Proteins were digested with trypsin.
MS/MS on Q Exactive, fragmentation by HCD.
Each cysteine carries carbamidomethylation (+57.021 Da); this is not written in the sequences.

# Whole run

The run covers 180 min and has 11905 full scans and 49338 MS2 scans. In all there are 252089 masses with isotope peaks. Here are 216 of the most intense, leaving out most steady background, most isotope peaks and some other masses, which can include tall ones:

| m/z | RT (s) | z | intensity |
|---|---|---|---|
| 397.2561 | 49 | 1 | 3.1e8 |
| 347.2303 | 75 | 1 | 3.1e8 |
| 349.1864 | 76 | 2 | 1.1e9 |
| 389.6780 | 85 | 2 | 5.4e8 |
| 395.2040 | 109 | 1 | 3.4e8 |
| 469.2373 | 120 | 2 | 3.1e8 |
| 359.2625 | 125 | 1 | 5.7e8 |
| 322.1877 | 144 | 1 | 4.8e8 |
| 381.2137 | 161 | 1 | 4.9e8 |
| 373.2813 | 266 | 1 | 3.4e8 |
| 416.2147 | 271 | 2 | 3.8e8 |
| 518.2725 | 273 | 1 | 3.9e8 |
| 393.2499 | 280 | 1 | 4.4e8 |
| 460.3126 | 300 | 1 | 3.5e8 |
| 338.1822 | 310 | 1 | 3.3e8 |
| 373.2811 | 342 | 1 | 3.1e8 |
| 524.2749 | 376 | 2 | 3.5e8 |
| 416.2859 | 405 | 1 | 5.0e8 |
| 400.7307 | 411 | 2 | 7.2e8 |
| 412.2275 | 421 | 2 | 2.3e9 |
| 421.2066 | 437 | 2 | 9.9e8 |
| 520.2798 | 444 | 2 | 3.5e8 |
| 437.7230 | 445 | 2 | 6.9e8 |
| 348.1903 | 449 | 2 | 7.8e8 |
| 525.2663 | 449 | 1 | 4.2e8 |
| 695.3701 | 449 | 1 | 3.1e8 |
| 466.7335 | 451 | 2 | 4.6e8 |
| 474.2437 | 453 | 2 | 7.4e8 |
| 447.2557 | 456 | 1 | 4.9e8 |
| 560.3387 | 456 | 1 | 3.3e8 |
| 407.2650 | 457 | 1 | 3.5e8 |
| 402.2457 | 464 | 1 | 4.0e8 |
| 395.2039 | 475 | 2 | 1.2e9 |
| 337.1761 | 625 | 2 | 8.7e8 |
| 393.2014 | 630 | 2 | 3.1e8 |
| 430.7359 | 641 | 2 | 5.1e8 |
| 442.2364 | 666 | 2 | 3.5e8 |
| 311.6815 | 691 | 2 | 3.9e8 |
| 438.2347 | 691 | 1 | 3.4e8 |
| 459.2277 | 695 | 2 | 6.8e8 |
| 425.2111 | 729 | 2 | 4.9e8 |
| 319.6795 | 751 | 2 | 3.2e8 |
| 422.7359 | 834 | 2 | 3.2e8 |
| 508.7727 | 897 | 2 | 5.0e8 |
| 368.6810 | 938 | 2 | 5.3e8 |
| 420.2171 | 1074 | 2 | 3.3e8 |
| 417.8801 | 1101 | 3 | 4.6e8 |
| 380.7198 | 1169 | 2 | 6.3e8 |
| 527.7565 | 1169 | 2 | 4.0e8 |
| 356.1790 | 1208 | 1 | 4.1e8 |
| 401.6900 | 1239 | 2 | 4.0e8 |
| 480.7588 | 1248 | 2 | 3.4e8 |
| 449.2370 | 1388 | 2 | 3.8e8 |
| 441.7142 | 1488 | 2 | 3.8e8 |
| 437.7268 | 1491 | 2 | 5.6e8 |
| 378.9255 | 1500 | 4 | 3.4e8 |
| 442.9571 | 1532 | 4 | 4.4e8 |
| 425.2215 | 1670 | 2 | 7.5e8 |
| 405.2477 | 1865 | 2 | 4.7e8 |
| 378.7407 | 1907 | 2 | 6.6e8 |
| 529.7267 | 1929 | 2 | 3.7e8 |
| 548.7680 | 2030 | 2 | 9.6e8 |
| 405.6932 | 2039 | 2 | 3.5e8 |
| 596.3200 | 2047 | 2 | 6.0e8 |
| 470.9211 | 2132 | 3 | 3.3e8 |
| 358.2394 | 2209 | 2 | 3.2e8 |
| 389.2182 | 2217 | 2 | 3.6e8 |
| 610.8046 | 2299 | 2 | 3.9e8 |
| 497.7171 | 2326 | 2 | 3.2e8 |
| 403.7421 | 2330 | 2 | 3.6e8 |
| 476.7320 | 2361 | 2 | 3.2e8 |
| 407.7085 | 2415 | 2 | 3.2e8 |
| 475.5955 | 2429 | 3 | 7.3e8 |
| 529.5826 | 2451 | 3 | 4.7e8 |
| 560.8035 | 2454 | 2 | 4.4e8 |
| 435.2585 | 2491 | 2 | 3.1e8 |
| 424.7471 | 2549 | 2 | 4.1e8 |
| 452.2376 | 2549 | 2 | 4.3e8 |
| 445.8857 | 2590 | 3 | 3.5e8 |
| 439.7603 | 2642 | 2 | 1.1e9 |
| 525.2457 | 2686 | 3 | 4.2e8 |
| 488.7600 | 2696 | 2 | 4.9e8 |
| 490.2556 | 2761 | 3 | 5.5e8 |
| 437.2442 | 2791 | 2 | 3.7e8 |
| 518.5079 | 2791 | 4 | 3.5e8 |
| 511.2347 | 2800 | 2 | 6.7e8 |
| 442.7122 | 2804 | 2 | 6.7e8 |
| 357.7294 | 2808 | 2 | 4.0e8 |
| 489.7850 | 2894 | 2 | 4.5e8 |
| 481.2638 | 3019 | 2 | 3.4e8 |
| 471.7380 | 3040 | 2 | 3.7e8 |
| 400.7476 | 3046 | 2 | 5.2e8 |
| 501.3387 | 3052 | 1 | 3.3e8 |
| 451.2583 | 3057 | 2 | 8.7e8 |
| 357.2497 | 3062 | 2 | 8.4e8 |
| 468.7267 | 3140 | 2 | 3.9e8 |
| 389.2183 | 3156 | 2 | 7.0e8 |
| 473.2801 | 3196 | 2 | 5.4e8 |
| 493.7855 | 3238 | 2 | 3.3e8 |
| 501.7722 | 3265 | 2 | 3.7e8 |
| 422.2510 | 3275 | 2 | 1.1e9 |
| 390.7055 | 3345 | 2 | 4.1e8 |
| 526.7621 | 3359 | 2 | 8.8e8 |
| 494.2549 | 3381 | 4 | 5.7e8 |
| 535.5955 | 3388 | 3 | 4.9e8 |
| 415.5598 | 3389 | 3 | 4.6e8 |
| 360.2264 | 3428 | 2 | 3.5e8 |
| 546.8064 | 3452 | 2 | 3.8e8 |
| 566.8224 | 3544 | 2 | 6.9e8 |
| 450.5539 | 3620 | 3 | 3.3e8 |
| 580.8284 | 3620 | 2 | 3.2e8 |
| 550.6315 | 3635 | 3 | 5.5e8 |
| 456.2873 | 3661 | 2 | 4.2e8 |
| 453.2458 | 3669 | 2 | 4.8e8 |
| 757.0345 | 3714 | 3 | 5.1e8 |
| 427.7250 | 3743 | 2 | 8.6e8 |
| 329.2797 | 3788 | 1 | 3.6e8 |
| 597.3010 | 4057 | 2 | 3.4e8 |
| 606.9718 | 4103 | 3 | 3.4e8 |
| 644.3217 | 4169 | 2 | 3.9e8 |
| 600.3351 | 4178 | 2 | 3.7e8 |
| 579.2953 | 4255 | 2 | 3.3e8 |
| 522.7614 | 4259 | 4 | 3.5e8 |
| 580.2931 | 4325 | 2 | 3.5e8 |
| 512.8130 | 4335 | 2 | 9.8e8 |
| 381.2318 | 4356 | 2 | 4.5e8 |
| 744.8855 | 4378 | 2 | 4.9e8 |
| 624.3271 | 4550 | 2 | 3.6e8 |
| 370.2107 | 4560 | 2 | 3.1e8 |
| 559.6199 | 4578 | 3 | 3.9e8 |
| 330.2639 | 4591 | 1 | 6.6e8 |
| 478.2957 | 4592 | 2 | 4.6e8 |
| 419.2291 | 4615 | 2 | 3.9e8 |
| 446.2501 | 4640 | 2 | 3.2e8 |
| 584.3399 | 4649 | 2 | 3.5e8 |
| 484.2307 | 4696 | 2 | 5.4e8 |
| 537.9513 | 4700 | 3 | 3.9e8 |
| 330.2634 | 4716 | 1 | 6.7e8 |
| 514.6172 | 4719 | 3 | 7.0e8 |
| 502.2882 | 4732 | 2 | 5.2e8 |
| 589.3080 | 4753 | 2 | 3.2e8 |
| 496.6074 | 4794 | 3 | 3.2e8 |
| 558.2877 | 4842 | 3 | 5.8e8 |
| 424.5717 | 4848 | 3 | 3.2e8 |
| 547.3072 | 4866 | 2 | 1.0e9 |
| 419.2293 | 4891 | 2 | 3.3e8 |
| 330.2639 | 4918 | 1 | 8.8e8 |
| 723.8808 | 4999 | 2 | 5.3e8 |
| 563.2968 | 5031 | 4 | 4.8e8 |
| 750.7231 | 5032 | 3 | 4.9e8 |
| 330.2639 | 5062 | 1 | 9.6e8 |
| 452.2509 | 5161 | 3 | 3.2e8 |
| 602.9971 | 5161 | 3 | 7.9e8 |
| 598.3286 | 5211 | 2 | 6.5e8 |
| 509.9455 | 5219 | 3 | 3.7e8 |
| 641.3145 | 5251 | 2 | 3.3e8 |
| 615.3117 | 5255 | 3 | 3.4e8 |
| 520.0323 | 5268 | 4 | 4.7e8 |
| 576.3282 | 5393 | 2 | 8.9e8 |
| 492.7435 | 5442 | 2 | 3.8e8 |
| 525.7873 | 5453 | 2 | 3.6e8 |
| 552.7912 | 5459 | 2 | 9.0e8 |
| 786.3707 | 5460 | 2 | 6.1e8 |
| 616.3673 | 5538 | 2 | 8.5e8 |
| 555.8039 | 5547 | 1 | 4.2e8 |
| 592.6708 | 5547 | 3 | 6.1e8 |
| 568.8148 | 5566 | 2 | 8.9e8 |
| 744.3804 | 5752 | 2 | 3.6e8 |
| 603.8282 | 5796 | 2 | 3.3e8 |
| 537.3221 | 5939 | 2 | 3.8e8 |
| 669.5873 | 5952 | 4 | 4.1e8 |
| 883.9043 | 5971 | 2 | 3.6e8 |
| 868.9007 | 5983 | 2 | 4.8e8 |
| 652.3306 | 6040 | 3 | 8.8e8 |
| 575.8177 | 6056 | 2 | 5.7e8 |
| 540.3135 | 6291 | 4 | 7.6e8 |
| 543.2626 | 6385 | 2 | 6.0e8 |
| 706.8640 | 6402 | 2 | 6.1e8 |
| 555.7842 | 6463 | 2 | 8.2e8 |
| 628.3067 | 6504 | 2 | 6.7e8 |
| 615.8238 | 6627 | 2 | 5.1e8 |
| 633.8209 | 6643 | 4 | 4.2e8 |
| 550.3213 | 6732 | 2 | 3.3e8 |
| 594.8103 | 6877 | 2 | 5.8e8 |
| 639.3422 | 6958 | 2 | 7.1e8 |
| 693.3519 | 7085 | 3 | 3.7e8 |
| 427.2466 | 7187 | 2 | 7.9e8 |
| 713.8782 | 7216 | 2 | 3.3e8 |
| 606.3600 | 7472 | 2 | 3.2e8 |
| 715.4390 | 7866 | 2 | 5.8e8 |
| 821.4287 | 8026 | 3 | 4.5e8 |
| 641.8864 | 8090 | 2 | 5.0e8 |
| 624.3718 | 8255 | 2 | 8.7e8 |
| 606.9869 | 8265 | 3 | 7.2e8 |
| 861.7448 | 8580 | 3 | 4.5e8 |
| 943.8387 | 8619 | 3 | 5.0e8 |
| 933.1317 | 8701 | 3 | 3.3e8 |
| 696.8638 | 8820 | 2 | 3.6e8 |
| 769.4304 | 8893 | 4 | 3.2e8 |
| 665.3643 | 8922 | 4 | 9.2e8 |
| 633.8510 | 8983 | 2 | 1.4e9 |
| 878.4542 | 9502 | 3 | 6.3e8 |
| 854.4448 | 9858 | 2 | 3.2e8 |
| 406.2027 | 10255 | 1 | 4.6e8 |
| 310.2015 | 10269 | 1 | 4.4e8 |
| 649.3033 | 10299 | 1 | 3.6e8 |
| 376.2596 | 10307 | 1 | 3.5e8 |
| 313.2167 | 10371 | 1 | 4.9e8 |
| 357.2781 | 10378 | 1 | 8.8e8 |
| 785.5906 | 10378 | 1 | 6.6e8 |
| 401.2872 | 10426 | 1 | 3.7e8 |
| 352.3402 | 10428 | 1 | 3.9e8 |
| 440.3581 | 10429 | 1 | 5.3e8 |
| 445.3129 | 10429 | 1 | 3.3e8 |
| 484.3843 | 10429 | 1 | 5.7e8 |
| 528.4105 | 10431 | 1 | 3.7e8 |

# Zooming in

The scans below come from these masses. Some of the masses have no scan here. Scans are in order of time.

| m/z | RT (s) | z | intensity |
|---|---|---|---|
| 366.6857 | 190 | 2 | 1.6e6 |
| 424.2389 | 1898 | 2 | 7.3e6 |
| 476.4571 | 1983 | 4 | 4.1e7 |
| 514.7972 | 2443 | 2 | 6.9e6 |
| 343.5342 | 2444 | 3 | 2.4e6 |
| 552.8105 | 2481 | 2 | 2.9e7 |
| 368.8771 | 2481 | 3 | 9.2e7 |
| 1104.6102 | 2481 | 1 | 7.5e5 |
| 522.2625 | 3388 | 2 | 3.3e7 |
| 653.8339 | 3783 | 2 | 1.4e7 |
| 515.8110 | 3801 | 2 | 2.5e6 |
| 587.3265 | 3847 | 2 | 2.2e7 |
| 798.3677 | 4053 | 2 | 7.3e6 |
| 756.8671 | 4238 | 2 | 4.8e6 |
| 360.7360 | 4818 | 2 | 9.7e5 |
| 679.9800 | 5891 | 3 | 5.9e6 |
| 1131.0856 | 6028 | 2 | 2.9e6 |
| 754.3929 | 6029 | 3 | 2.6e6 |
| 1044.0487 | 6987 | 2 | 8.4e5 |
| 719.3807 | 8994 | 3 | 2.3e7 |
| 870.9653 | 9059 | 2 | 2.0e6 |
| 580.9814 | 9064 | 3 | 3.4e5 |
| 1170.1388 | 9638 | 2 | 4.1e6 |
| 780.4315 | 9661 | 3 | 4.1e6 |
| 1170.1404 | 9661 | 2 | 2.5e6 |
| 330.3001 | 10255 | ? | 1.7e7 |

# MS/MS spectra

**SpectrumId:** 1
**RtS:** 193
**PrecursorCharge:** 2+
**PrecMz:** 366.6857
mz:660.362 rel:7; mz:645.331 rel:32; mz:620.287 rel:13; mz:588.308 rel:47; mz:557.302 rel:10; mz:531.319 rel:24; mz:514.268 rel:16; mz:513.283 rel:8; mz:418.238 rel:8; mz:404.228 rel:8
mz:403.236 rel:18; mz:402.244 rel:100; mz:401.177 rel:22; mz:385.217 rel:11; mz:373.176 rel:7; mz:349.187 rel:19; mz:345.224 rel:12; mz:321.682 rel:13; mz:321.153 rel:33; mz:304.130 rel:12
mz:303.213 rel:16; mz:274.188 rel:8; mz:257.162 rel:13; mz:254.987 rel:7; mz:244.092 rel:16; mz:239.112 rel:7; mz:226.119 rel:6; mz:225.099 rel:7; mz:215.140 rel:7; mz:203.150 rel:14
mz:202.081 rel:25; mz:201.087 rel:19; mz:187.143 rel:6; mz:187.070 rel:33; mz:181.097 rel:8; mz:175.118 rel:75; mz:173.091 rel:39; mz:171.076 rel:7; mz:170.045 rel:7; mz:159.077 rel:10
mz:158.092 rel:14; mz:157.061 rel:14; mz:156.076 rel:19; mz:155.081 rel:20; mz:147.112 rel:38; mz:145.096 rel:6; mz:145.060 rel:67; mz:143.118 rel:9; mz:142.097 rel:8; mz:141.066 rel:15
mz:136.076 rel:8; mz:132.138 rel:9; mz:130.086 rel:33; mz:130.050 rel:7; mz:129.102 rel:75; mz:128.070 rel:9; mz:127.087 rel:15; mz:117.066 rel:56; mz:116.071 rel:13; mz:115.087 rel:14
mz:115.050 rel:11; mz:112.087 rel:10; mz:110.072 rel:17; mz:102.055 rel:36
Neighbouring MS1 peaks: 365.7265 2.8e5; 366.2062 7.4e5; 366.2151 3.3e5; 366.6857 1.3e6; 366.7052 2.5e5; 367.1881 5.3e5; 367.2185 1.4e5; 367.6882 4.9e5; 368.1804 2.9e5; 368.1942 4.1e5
Peak labels: y1 +R (175.118), y2 +V (274.188), y3 +A (345.224), y4 +G (402.244), y6 +GE (588.308), y7 +G (645.331), b2 +SG (145.060), b3 +G (202.081), y1-NH3 (158.092), y2-NH3 (257.162), y4-NH3 (385.217), a2 (117.066), int(GGE) (244.092), imm(E) (102.055), imm(R-NH3) (112.087)
Putative peptide: SGGEGAVR
Confidence: near certain, 99%

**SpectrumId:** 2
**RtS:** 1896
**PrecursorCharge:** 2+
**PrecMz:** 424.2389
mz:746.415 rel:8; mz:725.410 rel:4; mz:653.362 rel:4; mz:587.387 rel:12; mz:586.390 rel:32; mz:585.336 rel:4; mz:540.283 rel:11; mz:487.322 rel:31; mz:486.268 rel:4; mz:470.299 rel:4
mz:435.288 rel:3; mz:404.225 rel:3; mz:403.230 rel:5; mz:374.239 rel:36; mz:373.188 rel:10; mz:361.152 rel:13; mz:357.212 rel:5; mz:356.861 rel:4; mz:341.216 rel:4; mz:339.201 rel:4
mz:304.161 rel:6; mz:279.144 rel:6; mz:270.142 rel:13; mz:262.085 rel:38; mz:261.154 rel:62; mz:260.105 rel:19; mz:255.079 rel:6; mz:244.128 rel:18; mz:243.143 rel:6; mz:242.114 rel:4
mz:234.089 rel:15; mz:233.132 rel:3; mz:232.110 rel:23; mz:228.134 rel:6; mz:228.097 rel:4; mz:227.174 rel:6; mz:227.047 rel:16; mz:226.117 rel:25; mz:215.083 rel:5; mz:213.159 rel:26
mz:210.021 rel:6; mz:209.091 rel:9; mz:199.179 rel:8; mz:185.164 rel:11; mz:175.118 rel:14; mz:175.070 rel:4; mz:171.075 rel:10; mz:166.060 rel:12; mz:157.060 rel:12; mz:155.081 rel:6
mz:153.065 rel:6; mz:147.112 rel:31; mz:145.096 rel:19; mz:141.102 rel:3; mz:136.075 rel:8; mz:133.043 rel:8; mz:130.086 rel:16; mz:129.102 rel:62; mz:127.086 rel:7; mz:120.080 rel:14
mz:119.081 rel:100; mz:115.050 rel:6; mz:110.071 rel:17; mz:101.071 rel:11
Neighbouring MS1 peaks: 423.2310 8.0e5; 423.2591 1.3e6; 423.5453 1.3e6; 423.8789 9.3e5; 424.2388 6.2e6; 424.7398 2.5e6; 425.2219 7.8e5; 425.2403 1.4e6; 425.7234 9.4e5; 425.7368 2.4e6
Peak labels: y1 +K (147.112), y2 +N (261.154), y3 +L (374.239), y4 +L (487.322), y5 +V (586.390), y6 +C (746.415), b2 +TC (262.085), b3 +V (361.152), y1-H2O (129.102), y1-NH3 (130.086), y2-H2O (243.143), y2-NH3 (244.128), y3-NH3 (357.212), y4-NH3 (470.299), a2 (234.089), int(LLN) (341.216), int(CVL) (373.188), imm(C(cam)) (133.043)
Putative peptide: TCVLLNK
Confidence: near certain, 99%

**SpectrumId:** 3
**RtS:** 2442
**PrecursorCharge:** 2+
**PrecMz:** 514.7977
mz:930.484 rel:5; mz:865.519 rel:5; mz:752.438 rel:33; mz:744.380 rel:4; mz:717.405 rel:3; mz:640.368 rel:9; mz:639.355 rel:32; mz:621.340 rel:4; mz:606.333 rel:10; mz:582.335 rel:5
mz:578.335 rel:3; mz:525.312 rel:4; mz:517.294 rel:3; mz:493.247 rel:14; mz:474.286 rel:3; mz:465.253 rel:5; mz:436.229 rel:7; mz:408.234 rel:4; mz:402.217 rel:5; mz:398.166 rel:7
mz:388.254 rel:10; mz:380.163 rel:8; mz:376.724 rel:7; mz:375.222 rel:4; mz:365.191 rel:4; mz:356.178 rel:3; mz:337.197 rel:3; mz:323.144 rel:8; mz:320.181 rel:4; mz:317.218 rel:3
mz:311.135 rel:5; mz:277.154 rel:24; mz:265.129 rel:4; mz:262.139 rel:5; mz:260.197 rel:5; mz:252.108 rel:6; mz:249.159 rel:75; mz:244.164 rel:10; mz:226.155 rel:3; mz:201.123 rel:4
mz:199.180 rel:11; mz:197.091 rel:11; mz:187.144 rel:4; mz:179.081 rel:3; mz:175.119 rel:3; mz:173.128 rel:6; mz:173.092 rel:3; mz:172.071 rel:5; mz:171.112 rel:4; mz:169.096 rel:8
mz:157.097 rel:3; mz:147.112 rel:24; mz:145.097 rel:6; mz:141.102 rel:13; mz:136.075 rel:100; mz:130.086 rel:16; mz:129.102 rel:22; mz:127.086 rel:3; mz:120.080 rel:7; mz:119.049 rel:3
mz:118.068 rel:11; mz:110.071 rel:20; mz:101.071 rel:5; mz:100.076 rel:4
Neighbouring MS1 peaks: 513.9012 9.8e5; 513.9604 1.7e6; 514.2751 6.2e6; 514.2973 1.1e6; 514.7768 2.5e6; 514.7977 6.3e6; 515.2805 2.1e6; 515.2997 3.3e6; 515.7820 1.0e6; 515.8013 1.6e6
Peak labels: y1 +K (147.112), y2 +L (260.197), y3 +G (317.218), y4 +A (388.254), y5 +H (525.312), y6 +G (582.335), y7 +G (639.355), y7++ (320.181), y8 +I (752.438), y8++ (376.724), y9 +L (865.519), b2 +YL (277.154), y1-H2O (129.102), y1-NH3 (130.086), a2 (249.159), int(IG) (171.112), int(GGH) (252.108), int(GGHA) (323.144), int(IGGH) (365.191), imm(H) (110.071), imm(Y) (136.075)
Putative peptide: YLIGGHAGLK
Confidence: near certain, 99%

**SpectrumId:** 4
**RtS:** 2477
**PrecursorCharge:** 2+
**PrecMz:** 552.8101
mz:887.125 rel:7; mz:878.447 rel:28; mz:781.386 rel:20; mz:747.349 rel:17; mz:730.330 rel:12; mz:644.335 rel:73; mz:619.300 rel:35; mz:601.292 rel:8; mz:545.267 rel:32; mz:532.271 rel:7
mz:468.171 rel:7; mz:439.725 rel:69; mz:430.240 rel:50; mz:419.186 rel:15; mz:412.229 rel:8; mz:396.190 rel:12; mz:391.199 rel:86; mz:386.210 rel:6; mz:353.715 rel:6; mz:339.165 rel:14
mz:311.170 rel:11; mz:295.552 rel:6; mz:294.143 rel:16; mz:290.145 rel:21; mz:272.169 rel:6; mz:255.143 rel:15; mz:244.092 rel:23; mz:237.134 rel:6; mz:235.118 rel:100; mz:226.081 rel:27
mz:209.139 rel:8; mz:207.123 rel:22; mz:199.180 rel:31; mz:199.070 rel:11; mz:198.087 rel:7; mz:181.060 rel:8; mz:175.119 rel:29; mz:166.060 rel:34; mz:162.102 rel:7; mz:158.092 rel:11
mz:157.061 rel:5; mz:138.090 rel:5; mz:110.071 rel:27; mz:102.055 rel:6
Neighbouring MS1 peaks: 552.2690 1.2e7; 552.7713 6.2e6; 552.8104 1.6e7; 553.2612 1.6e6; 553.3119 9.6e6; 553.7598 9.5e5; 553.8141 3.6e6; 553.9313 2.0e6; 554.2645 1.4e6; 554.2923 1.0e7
Peak labels: y1 +R (175.119), y2 +P (272.169), y4 +GT (430.240), y5 +D (545.267), y6 +V (644.335), y7 +H (781.386), y7++ (391.199), y8 +P (878.447), y8++ (439.725), y1-NH3 (158.092), y2-NH3 (255.143), y4-H2O (412.229), a2 (199.180), int(PH-CO) (207.123), int(HV-CO) (209.139), int(PH) (235.118), int(HV) (237.134), imm(H) (110.071)
Putative peptide: LIPHVDGTPR
Confidence: near certain, 99%

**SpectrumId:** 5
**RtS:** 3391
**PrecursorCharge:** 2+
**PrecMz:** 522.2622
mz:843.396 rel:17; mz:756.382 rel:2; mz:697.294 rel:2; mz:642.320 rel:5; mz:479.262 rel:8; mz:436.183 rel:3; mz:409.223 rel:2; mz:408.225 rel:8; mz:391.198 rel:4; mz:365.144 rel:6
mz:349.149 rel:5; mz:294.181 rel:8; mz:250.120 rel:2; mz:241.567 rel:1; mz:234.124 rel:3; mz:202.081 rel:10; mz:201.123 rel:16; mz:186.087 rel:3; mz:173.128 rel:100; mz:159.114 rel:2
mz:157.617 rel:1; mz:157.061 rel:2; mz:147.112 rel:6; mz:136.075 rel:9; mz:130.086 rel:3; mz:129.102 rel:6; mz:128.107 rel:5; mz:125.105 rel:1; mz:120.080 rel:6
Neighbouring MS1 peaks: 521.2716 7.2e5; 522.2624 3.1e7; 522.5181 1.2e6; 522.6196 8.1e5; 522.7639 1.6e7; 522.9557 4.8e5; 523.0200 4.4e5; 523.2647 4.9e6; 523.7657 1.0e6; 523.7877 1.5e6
Peak labels: y1 +K (147.112), y2 +F (294.181), y3 +N (408.225), y4 +A (479.262), y5 +Y (642.320), y7 +SN (843.396), b2 +SL (201.123), y1-H2O (129.102), y1-NH3 (130.086), y3-NH3 (391.198), a2 (173.128), int(AN) (186.087), int(SN) (202.081), int(NYA) (349.149), int(SNY) (365.144), int(SNYA) (436.183), imm(F) (120.080), imm(Y) (136.075)
Putative peptide: SLSNYANFK
Confidence: near certain, 99%

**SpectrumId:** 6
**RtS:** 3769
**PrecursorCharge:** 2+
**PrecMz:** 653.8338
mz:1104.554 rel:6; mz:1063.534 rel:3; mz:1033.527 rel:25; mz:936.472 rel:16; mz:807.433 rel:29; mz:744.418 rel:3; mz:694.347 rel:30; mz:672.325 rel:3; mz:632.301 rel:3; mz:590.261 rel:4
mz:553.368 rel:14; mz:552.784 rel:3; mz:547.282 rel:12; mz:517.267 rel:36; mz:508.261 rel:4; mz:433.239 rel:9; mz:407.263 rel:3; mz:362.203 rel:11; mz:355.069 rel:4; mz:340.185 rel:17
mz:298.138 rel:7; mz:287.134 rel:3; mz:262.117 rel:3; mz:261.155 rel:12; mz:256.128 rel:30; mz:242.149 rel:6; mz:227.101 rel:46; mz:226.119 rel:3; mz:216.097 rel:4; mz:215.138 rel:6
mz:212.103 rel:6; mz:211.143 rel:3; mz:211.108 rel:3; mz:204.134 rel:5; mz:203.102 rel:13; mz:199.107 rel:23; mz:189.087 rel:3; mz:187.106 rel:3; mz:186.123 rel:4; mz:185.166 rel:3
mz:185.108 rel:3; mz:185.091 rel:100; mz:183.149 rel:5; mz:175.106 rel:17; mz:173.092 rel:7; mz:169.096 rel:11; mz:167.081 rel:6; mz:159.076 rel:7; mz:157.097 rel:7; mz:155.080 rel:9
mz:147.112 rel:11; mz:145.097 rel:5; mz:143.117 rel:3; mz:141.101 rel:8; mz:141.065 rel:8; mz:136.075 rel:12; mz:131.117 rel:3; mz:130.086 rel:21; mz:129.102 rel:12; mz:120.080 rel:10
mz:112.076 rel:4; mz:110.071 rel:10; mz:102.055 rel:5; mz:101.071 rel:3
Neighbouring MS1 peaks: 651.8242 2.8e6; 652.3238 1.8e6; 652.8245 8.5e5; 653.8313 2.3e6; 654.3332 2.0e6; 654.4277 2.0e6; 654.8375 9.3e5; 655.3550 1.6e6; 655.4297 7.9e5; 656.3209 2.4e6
Peak labels: y1 +K (147.112), y2 +G (204.134), y3 +G (261.155), y4 +T (362.203), y5 +A (433.239), y6 +N (547.282), y7 +F (694.347), y8 +I (807.433), y9 +E (936.472), y10 +P (1033.527), y10++ (517.267), y11 +A (1104.554), y11++ (552.784), b2 +TT (203.102), y1-H2O (129.102), y1-NH3 (130.086), y2-H2O (186.123), y2-NH3 (187.106), y10-H2O++ (508.261), b2-H2O (185.091), b3-H2O (256.128), a2 (175.106), int(TG-H2O) (141.065), int(AP-CO) (141.101), int(TA-CO) (145.097), int(TA-H2O) (155.080), int(TG) (159.076), int(AP) (169.096), int(TA) (173.092), int(PE-CO) (199.107), int(TGG) (216.097), int(PE) (227.101), int(FN) (262.117), int(NAT) (287.134), int(APE) (298.138), int(PEI) (340.185), imm(E) (102.055), imm(F) (120.080)
Putative peptide: TTAPEIFNATGGK
Confidence: near certain, 99%

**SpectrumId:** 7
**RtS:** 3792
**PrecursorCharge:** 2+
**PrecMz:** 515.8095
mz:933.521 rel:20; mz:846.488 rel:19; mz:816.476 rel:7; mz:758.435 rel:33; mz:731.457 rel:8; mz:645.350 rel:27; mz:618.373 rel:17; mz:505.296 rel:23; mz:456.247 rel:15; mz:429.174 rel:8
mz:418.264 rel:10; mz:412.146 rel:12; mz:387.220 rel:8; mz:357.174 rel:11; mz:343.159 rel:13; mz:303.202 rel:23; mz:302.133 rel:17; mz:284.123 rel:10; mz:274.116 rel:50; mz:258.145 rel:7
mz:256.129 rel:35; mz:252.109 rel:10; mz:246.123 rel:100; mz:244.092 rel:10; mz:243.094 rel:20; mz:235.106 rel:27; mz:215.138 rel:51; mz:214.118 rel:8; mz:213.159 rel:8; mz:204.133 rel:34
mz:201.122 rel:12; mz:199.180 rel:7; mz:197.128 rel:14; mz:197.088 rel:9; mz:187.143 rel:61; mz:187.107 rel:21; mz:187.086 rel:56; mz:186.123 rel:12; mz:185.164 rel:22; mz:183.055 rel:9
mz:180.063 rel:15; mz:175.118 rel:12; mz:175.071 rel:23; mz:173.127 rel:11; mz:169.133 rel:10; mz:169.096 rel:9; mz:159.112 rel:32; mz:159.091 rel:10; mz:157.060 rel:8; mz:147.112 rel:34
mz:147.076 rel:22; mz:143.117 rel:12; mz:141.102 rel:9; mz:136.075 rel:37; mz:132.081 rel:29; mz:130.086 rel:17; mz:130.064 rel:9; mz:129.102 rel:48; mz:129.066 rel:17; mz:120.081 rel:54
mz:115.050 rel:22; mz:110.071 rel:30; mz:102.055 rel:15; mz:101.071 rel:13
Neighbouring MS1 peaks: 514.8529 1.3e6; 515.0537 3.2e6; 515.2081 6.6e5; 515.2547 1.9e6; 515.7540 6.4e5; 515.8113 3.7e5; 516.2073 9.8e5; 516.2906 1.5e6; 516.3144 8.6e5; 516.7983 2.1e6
Peak labels: y1 +K (147.112), y2 +G (204.133), y4 +TL (418.264), y8 (816.476), b2 +TL (215.138), y1-H2O (129.102), y1-NH3 (130.086), y2-H2O (186.123), y2-NH3 (187.107), b2-H2O (197.128), a2 (187.143), imm(E) (102.055)
Putative peptide: TLVVAETLGK
Confidence: very likely, 90%

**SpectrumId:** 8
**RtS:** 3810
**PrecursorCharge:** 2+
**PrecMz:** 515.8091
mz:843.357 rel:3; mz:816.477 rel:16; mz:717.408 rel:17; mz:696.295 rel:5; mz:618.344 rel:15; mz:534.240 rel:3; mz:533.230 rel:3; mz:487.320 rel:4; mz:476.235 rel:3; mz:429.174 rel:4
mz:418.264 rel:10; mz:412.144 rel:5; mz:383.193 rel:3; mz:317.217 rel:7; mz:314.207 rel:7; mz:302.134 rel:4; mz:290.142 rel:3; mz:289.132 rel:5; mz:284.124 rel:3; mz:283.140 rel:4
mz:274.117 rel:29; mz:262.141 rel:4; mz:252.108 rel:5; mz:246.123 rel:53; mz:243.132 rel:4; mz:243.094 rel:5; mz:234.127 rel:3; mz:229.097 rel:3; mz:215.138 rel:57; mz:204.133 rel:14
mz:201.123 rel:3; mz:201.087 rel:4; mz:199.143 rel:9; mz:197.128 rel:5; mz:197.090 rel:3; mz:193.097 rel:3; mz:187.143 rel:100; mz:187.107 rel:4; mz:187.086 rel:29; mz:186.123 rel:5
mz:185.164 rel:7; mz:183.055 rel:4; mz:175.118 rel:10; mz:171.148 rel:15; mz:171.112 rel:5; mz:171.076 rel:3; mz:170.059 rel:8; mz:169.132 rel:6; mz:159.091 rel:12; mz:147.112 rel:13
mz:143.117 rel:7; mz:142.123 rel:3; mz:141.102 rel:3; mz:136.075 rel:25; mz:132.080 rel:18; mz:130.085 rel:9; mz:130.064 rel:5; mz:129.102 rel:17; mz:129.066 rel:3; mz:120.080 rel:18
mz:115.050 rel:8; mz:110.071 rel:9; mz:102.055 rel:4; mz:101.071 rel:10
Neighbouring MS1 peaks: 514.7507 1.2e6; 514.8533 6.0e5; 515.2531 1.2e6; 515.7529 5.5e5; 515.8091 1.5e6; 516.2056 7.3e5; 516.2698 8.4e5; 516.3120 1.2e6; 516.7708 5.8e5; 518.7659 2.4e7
The same precursor as scan 7 and at about the same time. The peaks in common include scan 7's b2, y1, y2, y4 and y8.
Peak labels: y1 +K (147.112), y2 +G (204.133), y3 +L (317.217), y4 +T (418.264), y6 +AE (618.344), y7 +V (717.408), y8 +V (816.477), b2 +TL (215.138), b3 +V (314.207), y1-H2O (129.102), y1-NH3 (130.085), y2-H2O (186.123), y2-NH3 (187.107), b2-H2O (197.128), a2 (187.143), int(AET-H2O) (284.124), int(AET) (302.134), imm(E) (102.055)
Putative peptide: TLVVAETLGK
Confidence: near certain, 99%

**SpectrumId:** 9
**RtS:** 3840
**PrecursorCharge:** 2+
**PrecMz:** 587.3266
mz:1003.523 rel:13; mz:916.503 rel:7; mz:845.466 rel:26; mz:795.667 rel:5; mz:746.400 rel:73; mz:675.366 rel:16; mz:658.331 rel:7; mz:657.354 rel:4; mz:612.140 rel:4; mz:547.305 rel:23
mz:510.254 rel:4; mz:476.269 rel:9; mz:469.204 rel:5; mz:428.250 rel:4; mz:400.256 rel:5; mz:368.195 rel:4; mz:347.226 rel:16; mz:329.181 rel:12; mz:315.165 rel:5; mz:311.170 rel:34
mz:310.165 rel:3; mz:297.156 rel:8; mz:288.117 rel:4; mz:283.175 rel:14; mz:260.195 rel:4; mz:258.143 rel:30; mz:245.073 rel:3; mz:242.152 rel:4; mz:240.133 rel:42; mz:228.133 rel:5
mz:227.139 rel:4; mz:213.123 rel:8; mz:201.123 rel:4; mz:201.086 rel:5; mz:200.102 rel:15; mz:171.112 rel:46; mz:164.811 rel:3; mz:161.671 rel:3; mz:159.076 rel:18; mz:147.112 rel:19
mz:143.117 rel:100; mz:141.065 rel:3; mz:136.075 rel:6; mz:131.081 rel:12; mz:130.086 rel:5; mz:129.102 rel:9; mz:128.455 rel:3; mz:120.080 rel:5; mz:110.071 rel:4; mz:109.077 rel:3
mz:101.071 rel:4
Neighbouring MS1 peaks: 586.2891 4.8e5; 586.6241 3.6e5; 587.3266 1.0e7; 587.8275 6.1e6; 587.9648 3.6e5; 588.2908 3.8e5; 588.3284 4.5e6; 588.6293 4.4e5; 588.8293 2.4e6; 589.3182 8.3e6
Peak labels: y1 +K (147.112), y2 +L (260.195), y3 +S (347.226), y4 +E (476.269), y5 +A (547.305), y6 +Q (675.366), y7 +A (746.400), y8 +V (845.466), y9 +A (916.503), b2 +GL (171.112), b3 +S (258.143), b4 +A (329.181), b5 +V (428.250), y1-H2O (129.102), y1-NH3 (130.086), y6-H2O (657.354), y6-NH3 (658.331), b3-H2O (240.133), b4-H2O (311.170), a2 (143.117), a5 (400.256), int(SA-CO) (131.081), int(SA-H2O) (141.065), int(SA) (159.076), int(AQ) (200.102), int(AE) (201.086), int(LS) (201.123), int(AES) (288.117), imm(Q) (101.071)
Putative peptide: GLSAVAQAESLK
Confidence: near certain, 99%

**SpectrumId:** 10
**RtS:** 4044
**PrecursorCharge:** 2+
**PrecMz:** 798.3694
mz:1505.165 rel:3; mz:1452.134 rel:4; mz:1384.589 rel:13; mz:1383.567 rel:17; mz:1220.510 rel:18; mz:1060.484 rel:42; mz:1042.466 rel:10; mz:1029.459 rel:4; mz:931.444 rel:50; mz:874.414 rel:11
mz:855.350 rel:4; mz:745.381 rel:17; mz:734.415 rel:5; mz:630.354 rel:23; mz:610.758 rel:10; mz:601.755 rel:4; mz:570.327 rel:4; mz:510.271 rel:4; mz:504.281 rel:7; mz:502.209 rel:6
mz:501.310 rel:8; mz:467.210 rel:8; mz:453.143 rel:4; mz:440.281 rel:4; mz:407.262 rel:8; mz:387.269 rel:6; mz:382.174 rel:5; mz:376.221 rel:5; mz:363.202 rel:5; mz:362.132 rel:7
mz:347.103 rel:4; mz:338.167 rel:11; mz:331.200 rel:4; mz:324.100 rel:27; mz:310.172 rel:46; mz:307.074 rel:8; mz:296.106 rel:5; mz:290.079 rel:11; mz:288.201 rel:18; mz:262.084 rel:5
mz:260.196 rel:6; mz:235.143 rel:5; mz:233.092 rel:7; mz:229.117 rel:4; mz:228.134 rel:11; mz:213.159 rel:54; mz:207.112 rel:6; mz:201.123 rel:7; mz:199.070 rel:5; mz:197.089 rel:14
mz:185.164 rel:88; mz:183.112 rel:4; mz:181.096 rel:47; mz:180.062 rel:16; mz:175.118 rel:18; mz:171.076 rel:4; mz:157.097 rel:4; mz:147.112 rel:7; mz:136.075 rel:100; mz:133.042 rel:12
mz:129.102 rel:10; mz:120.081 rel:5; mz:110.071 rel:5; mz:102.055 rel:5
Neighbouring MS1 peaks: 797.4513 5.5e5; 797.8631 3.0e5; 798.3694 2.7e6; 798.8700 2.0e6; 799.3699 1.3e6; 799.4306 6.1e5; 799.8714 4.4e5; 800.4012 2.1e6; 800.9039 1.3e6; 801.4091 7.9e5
Peak labels: y1 +R (175.118), y2 +L (288.201), y3 +V (387.269), y4 +N (501.310), y5 +E (630.354), y6 +D (745.381), y7 +E (874.414), y8 +G (931.444), y9 +E (1060.484), y10 +C (1220.510), y10++ (610.758), y11 +Y (1383.567), b2 +IV (213.159), b3 +Y (376.221), y9-H2O (1042.466), y10-H2O++ (601.755), a2 (185.164), int(CE-CO) (262.084), int(CE) (290.079), int(YC-CO) (296.106), int(YC) (324.100), int(CEG) (347.103), int(YCE) (453.143), imm(E) (102.055), imm(C(cam)) (133.042), imm(Y) (136.075)
Putative peptide: IVYCEGEDENVLR
Confidence: near certain, 99%

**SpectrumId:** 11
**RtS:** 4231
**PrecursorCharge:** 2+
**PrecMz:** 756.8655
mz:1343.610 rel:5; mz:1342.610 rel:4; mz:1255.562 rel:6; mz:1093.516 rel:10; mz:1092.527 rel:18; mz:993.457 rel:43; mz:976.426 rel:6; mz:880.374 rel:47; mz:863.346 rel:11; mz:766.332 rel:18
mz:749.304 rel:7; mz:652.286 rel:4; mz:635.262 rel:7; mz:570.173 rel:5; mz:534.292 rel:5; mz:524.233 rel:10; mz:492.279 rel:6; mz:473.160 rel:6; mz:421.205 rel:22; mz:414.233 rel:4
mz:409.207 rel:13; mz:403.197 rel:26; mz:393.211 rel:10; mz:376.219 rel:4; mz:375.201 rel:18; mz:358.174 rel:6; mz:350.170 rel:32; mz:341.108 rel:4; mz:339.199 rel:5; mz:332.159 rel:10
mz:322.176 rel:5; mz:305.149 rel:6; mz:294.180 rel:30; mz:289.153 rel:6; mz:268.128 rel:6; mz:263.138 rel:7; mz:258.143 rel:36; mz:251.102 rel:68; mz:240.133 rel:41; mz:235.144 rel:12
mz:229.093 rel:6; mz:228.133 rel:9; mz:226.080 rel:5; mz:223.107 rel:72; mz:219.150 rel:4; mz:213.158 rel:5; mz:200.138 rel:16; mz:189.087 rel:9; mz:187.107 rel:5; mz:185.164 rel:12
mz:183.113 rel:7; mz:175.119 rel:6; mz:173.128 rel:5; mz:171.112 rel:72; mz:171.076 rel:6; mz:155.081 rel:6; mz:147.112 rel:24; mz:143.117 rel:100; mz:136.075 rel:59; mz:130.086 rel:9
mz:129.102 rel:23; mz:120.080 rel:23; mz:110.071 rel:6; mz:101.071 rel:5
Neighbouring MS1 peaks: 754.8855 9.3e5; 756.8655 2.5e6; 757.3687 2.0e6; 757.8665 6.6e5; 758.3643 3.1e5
Peak labels: y1 +K (147.112), y2 +F (294.180), y3 +D (409.207), y4 +D (524.233), y5 +Q (652.286), y6 +N (766.332), y7 +N (880.374), y8 +I (993.457), y9 +V (1092.527), y11 +SY (1342.610), b2 +AV (171.112), b3 +S (258.143), b4 +Y (421.205), y1-H2O (129.102), y1-NH3 (130.086), y5-NH3 (635.262), y6-NH3 (749.304), y7-NH3 (863.346), y8-NH3 (976.426), b3-H2O (240.133), b4-H2O (403.197), a2 (143.117), a4 (393.211), int(VI-CO) (185.164), int(VS) (187.107), int(IN-CO) (200.138), int(VI) (213.158), int(SY-CO) (223.107), int(IN) (228.133), int(NN) (229.093), int(YV-CO) (235.144), int(SY) (251.102), int(YV) (263.138), int(VSY-H2O) (332.159), int(VSY) (350.170), int(YVI) (376.219), int(NQDD) (473.160), imm(Q) (101.071), imm(F) (120.080), imm(Y) (136.075), y11 isotope (1343.610)
Putative peptide: AVSYVINNQDDFK
Confidence: near certain, 99%

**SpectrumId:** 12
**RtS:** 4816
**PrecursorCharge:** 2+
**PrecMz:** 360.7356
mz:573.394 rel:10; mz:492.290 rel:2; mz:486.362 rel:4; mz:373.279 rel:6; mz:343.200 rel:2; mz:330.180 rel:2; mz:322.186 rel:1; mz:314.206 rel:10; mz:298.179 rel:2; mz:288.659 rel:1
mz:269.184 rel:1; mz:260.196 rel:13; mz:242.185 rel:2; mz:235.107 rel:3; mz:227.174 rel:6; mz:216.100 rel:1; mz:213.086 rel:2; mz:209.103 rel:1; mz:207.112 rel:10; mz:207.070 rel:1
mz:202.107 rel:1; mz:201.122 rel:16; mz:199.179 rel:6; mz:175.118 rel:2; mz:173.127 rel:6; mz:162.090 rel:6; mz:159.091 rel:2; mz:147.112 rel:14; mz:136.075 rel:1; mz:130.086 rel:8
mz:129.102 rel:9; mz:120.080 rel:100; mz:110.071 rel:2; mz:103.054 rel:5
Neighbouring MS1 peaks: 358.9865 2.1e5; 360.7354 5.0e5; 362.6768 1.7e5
Peak labels: no ion series assigned
Putative peptide: unidentified

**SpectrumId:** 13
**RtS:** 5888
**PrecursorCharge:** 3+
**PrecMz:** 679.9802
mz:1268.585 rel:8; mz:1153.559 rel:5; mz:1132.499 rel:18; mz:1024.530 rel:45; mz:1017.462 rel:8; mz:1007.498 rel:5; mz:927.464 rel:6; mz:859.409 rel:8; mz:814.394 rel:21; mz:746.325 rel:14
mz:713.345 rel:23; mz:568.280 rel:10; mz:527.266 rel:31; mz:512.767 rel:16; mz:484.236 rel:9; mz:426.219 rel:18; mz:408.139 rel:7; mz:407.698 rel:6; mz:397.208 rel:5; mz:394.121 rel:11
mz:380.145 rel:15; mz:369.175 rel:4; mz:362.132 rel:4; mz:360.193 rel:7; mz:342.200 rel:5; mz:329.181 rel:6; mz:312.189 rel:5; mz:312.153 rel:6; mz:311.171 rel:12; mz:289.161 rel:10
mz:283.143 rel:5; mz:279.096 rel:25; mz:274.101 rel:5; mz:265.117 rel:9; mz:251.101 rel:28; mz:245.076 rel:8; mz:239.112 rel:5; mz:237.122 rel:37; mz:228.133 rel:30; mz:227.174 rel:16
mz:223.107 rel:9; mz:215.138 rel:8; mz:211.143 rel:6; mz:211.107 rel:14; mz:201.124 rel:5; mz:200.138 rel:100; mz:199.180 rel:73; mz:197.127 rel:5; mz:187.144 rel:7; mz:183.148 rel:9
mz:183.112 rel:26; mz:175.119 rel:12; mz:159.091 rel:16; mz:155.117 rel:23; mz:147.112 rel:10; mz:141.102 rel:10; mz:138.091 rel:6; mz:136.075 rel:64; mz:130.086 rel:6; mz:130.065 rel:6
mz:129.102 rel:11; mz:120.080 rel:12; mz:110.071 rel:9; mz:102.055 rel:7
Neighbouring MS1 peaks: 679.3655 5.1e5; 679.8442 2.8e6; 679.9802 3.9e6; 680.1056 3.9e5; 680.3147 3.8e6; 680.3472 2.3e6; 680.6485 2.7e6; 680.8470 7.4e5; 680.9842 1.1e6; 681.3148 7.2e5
Peak labels: y1 +R (175.119), y2 +N (289.161), y3 +H (426.219), y4 +T (527.266), y5 +W (713.345), y6 +T (814.394), y6++ (407.698), y8 +PL (1024.530), y8++ (512.767), y9 +E (1153.559), y10 +D (1268.585), b2 +NL (228.133), b3 +T (329.181), y8-NH3 (1007.498), y9-H2O++ (568.280), b2-NH3 (211.107), b3-H2O (311.171), b3-NH3 (312.153), a2 (200.138), int(PL-CO) (183.148), int(LT-CO) (187.144), int(LT-H2O) (197.127), int(PL) (211.143), int(LT) (215.138), int(TY-CO) (237.122), int(TH) (239.112), int(DE) (245.076), int(YD-CO) (251.101), int(TY) (265.117), int(YD) (279.096), int(PLT) (312.189), int(TYD-H2O) (362.132), int(TYD) (380.145), int(DYD) (394.121), int(YDE) (408.139), imm(E) (102.055), imm(H) (110.071), imm(Y) (136.075), imm(W) (159.091)
Putative peptide: NLTYDYDEPLTWTHNR
Confidence: near certain, 99%

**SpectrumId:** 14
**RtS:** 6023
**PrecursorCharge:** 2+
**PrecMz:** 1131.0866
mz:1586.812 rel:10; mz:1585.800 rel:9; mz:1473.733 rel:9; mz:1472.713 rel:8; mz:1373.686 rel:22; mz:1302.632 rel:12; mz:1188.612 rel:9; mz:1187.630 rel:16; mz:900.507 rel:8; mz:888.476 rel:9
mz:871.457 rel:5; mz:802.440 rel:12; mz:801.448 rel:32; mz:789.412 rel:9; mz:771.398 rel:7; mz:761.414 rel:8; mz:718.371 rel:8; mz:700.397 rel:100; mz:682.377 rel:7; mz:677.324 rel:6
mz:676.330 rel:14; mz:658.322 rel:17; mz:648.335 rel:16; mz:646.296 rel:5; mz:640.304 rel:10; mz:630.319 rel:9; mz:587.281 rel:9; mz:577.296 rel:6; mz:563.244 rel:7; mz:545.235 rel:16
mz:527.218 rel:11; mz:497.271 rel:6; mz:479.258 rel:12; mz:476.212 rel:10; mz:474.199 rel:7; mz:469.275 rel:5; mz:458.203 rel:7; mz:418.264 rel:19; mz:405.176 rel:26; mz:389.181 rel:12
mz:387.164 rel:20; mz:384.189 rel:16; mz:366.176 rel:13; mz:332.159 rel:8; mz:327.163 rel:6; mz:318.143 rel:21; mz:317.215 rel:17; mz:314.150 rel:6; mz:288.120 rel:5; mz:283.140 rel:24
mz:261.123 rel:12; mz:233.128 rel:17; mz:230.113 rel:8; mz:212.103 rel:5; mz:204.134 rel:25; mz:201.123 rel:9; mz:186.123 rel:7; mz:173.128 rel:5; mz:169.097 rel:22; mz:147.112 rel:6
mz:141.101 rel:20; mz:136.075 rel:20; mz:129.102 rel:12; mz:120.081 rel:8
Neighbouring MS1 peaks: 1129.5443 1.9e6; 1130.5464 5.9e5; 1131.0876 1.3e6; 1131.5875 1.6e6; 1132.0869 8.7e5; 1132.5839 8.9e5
Peak labels: y1 +K (147.112), y2 +G (204.134), y3 +I (317.215), y4 +T (418.264), y7 +PGQ (700.397), y8 +T (801.448), y9 +V (900.507), y12 +GTE (1187.630), y14 +AD (1373.686), b2 +AP (169.097), b3 +Y (332.159), b4 +G (389.181), b5 +S (476.212), b6 +S (563.244), b7 +I (676.330), b8 +L (789.412), b9 +V (888.476), y1-H2O (129.102), y2-H2O (186.123), b3-H2O (314.150), b5-H2O (458.203), b6-H2O (545.235), b7-H2O (658.322), b8-H2O (771.398), a2 (141.101), a7 (648.335), a8 (761.414), int(SI-CO) (173.128), int(SI) (201.123), int(QT-H2O) (212.103), int(QT) (230.113), int(PY-CO) (233.128), int(PY) (261.123), int(PGQ) (283.140), int(GTE) (288.120), int(PYG) (318.143), int(TPGQ) (384.189), int(PYGS) (405.176), int(PGQTI) (497.271), imm(Y) (136.075)
Putative peptide: APYGSSILVADGTEVTPGQTIGK
Confidence: near certain, 99%

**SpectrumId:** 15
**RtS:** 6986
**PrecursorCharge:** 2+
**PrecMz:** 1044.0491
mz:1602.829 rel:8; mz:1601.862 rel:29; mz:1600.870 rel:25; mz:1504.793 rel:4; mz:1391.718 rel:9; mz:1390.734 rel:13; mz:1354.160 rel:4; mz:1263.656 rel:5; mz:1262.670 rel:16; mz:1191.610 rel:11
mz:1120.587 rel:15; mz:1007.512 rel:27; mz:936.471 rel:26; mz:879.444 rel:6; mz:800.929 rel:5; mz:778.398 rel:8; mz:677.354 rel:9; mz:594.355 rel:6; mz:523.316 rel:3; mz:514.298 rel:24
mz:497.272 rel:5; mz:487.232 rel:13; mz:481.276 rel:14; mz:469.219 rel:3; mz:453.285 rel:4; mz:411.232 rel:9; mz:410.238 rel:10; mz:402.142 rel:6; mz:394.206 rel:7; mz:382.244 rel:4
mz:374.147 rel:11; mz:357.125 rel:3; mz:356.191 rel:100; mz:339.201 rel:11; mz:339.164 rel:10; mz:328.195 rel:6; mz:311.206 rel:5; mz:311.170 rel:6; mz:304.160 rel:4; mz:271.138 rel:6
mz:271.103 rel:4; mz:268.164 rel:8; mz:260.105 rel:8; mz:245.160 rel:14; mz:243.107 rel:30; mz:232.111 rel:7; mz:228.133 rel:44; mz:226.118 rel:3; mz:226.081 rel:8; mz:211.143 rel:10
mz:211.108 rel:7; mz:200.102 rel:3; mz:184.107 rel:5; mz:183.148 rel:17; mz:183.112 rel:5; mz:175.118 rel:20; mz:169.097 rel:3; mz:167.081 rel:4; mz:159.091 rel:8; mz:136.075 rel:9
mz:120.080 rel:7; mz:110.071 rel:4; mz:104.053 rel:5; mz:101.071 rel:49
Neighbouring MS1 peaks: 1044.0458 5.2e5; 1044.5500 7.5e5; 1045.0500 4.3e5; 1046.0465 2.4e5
Peak labels: y1 +R (175.118), y2 +E (304.160), y4 +PI (514.298), y5 +Y (677.354), y6 +T (778.398), y7 +T (879.444), y8 +G (936.471), y9 +A (1007.512), y10 +L (1120.587), y12 +AA (1262.670), y14 +GA (1390.734), y16 +PL (1600.870), y16++ (800.929), b2 +IN (228.133), b3 +Q (356.191), b4 +M (487.232), y4-NH3 (497.272), b2-NH3 (211.108), b3-NH3 (339.164), b4-H2O (469.219), b13-NH3 (1191.610), a3 (328.195), int(PL-CO) (183.148), int(GAA) (200.102), int(PL) (211.143), int(QM-CO) (232.111), int(NQ) (243.107), int(QM) (260.105), int(PLG) (268.164), int(GAAA) (271.138), int(PLGA) (339.201), int(NQM) (374.147), int(PLGAA) (410.238), int(PLGAAA) (481.276), imm(Q) (101.071), imm(M) (104.053), imm(Y) (136.075), y16 isotope (1601.862)
Putative peptide: INQMPLGAAALAGTTYPIER
Confidence: near certain, 99%

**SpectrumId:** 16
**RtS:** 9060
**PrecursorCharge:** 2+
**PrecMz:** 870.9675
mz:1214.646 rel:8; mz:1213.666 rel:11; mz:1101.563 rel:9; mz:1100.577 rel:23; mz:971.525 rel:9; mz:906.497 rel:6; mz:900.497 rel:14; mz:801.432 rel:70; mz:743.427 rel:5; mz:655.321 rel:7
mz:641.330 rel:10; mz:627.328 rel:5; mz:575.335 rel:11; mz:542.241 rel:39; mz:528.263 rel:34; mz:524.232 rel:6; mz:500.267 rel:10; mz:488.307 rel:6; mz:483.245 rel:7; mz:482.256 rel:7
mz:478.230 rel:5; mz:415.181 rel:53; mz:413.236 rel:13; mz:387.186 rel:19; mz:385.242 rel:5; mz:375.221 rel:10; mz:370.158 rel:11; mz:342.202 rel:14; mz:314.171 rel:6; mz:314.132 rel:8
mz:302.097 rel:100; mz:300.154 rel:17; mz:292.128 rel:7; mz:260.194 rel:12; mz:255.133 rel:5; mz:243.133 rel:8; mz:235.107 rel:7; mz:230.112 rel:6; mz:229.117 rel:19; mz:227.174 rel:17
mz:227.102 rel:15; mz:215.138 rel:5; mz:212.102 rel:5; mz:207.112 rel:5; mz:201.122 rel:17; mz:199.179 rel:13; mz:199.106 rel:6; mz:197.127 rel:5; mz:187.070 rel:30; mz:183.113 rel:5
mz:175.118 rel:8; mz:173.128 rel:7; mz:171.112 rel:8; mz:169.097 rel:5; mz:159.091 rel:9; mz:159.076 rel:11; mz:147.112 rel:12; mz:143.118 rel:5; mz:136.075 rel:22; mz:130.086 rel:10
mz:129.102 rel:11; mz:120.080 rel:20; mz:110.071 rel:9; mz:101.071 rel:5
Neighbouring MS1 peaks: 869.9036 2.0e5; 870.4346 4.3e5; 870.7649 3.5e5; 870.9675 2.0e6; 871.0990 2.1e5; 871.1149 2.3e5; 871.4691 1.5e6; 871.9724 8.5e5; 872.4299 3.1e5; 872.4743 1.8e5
Peak labels: y1 +K (147.112), y2 +I (260.194), y3 +D (375.221), y4 +L (488.307), y5 +S (575.335), y7 +PE (801.432), y8 +V (900.497), y10 +EA (1100.577), y11 +I (1213.666), b2 +DA (187.070), b3 +D (302.097), b4 +L (415.181), b5 +L (528.263), y1-H2O (129.102), y1-NH3 (130.086), a2 (159.076), a4 (387.186), a5 (500.267), int(AV-CO) (143.118), int(AV) (171.112), int(SL-CO) (173.128), int(SL-H2O) (183.113), int(VP) (197.127), int(PE-CO) (199.106), int(LL-CO) (199.179), int(SL) (201.122), int(IE-CO) (215.138), int(PE) (227.102), int(LL) (227.174), int(DL) (229.117), int(IE) (243.133), int(ADL) (300.154), int(PES) (314.132), int(IEA) (314.171), int(DLL) (342.202), int(ADLL) (413.236), int(PESLD) (542.241), int(PESLDI) (655.321)
Putative peptide: DADLLIEAVPESLDIK
Confidence: near certain, 99%

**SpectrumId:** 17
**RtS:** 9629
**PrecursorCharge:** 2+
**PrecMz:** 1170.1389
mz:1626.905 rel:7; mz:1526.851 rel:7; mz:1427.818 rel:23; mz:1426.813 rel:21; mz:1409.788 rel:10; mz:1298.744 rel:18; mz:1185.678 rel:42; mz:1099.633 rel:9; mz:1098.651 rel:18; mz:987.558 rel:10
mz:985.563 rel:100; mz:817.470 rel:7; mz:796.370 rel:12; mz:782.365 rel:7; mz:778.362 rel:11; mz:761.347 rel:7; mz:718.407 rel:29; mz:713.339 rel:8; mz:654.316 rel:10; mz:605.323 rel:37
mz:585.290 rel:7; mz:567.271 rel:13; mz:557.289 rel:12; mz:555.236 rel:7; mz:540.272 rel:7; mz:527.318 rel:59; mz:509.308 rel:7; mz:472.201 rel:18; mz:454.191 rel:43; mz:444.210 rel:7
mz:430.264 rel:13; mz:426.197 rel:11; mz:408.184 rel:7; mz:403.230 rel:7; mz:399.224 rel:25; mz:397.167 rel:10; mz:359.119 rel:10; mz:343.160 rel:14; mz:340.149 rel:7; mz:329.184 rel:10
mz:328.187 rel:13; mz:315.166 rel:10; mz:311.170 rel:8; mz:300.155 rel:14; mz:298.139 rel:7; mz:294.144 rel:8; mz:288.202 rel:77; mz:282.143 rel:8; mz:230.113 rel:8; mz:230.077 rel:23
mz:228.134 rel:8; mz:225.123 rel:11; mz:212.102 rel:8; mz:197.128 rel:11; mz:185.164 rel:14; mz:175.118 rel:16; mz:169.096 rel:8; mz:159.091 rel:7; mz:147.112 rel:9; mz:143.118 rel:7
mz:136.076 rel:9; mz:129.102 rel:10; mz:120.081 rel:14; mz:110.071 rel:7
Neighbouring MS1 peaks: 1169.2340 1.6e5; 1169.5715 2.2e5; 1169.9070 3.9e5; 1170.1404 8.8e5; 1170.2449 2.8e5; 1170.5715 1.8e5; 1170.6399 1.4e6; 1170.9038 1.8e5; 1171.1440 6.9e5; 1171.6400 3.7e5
Peak labels: y1 +R (175.118), y2 +L (288.202), y3 +D (403.230), y5 +TT (605.323), y6 +I (718.407), y7 +V (817.470), y9 +PA (985.563), y10 +L (1098.651), y11 +S (1185.678), y12 +L (1298.744), y13 +Q (1426.813), b5 (472.201), b6 +L (585.290), b7 +Q (713.339), y13-NH3 (1409.788), b2-H2O (225.123), b3-H2O (340.149), b4-H2O (397.167), b5-H2O (454.191), b6-H2O (567.271), b8-H2O (796.370), a5 (444.210), a6 (557.289), int(PA) (169.096), int(QT-H2O) (212.102), int(VQ) (228.134), int(DGG) (230.077), int(QT) (230.113), int(IDGG) (343.160), y13 isotope (1427.818)
Putative peptide: EIDGGLQTVQLSLPAVITTDLR
Confidence: near certain, 99%

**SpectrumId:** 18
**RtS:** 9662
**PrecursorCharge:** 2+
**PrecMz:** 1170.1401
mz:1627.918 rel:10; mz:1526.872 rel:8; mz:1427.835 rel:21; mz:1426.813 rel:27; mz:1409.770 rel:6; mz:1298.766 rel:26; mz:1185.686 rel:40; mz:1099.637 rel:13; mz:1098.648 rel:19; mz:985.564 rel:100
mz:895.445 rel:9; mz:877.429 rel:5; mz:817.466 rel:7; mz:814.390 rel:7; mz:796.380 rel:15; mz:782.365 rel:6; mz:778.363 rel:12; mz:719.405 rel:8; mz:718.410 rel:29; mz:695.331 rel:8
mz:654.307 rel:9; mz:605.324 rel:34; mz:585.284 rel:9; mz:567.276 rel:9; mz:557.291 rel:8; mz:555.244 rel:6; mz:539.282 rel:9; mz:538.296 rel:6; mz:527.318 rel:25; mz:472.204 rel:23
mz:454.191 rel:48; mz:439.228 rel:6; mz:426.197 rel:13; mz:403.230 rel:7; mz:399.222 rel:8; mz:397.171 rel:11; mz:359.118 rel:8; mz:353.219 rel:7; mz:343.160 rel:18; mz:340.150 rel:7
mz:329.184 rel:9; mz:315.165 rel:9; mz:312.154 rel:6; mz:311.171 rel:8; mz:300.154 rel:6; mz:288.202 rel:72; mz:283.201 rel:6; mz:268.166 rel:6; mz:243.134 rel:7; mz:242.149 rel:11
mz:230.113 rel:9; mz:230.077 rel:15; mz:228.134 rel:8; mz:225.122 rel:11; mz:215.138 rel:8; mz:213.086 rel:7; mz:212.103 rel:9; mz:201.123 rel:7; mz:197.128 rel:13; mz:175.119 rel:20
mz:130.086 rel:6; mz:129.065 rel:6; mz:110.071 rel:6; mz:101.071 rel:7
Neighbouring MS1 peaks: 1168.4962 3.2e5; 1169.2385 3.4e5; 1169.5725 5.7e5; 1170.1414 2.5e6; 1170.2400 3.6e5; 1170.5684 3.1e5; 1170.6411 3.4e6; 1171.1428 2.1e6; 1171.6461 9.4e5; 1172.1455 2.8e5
Same precursor as scan 17. Recurring here: that scan's y5, y6, y7, y9, y10, y11, y12 and y13.
Peak labels: y1 +R (175.119), y2 +L (288.202), y3 +D (403.230), y5 +TT (605.324), y6 +I (718.410), y7 +V (817.466), y9 +PA (985.564), y10 +L (1098.648), y11 +S (1185.686), y12 +L (1298.766), y13 +Q (1426.813), b2 +EI (243.134), b5 +DGG (472.204), b6 +L (585.284), b8 +QT (814.390), b2-H2O (225.122), b3-H2O (340.150), b4-H2O (397.171), b5-H2O (454.191), b6-H2O (567.276), b7-H2O (695.331), b8-H2O (796.380), b9-H2O (895.445), a2 (215.138), a6 (557.291), int(TV) (201.123), int(QT-H2O) (212.103), int(VQ) (228.134), int(DGG) (230.077), int(QT) (230.113), int(LQ) (242.149), int(PAV) (268.166), int(QTV-H2O) (311.171), int(QTV) (329.184), int(IDGG) (343.160), imm(Q) (101.071)
Putative peptide: EIDGGLQTVQLSLPAVITTDLR
Confidence: near certain, 99%

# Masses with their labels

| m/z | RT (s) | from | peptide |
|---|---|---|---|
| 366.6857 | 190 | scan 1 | SGGEGAVR |
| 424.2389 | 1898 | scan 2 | TCVLLNK |
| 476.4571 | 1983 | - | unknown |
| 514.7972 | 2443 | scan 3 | YLIGGHAGLK |
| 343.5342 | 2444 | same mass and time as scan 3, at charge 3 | YLIGGHAGLK |
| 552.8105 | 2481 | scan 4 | LIPHVDGTPR |
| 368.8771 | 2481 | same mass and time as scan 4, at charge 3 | LIPHVDGTPR |
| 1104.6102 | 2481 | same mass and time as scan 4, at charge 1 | LIPHVDGTPR |
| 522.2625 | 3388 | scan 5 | SLSNYANFK |
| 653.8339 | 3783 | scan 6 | TTAPEIFNATGGK |
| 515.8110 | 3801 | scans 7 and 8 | TLVVAETLGK |
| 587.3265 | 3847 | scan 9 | GLSAVAQAESLK |
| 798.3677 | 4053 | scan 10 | IVYCEGEDENVLR |
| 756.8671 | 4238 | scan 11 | AVSYVINNQDDFK |
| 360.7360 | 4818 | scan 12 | unknown |
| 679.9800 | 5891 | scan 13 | NLTYDYDEPLTWTHNR |
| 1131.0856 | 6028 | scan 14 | APYGSSILVADGTEVTPGQTIGK |
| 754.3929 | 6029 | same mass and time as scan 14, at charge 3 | APYGSSILVADGTEVTPGQTIGK |
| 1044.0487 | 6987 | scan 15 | INQMPLGAAALAGTTYPIER |
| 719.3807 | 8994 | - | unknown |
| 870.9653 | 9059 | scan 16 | DADLLIEAVPESLDIK |
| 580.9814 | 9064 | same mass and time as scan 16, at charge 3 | DADLLIEAVPESLDIK |
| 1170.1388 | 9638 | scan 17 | EIDGGLQTVQLSLPAVITTDLR |
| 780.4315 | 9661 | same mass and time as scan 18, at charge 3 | EIDGGLQTVQLSLPAVITTDLR |
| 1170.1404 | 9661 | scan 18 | EIDGGLQTVQLSLPAVITTDLR |
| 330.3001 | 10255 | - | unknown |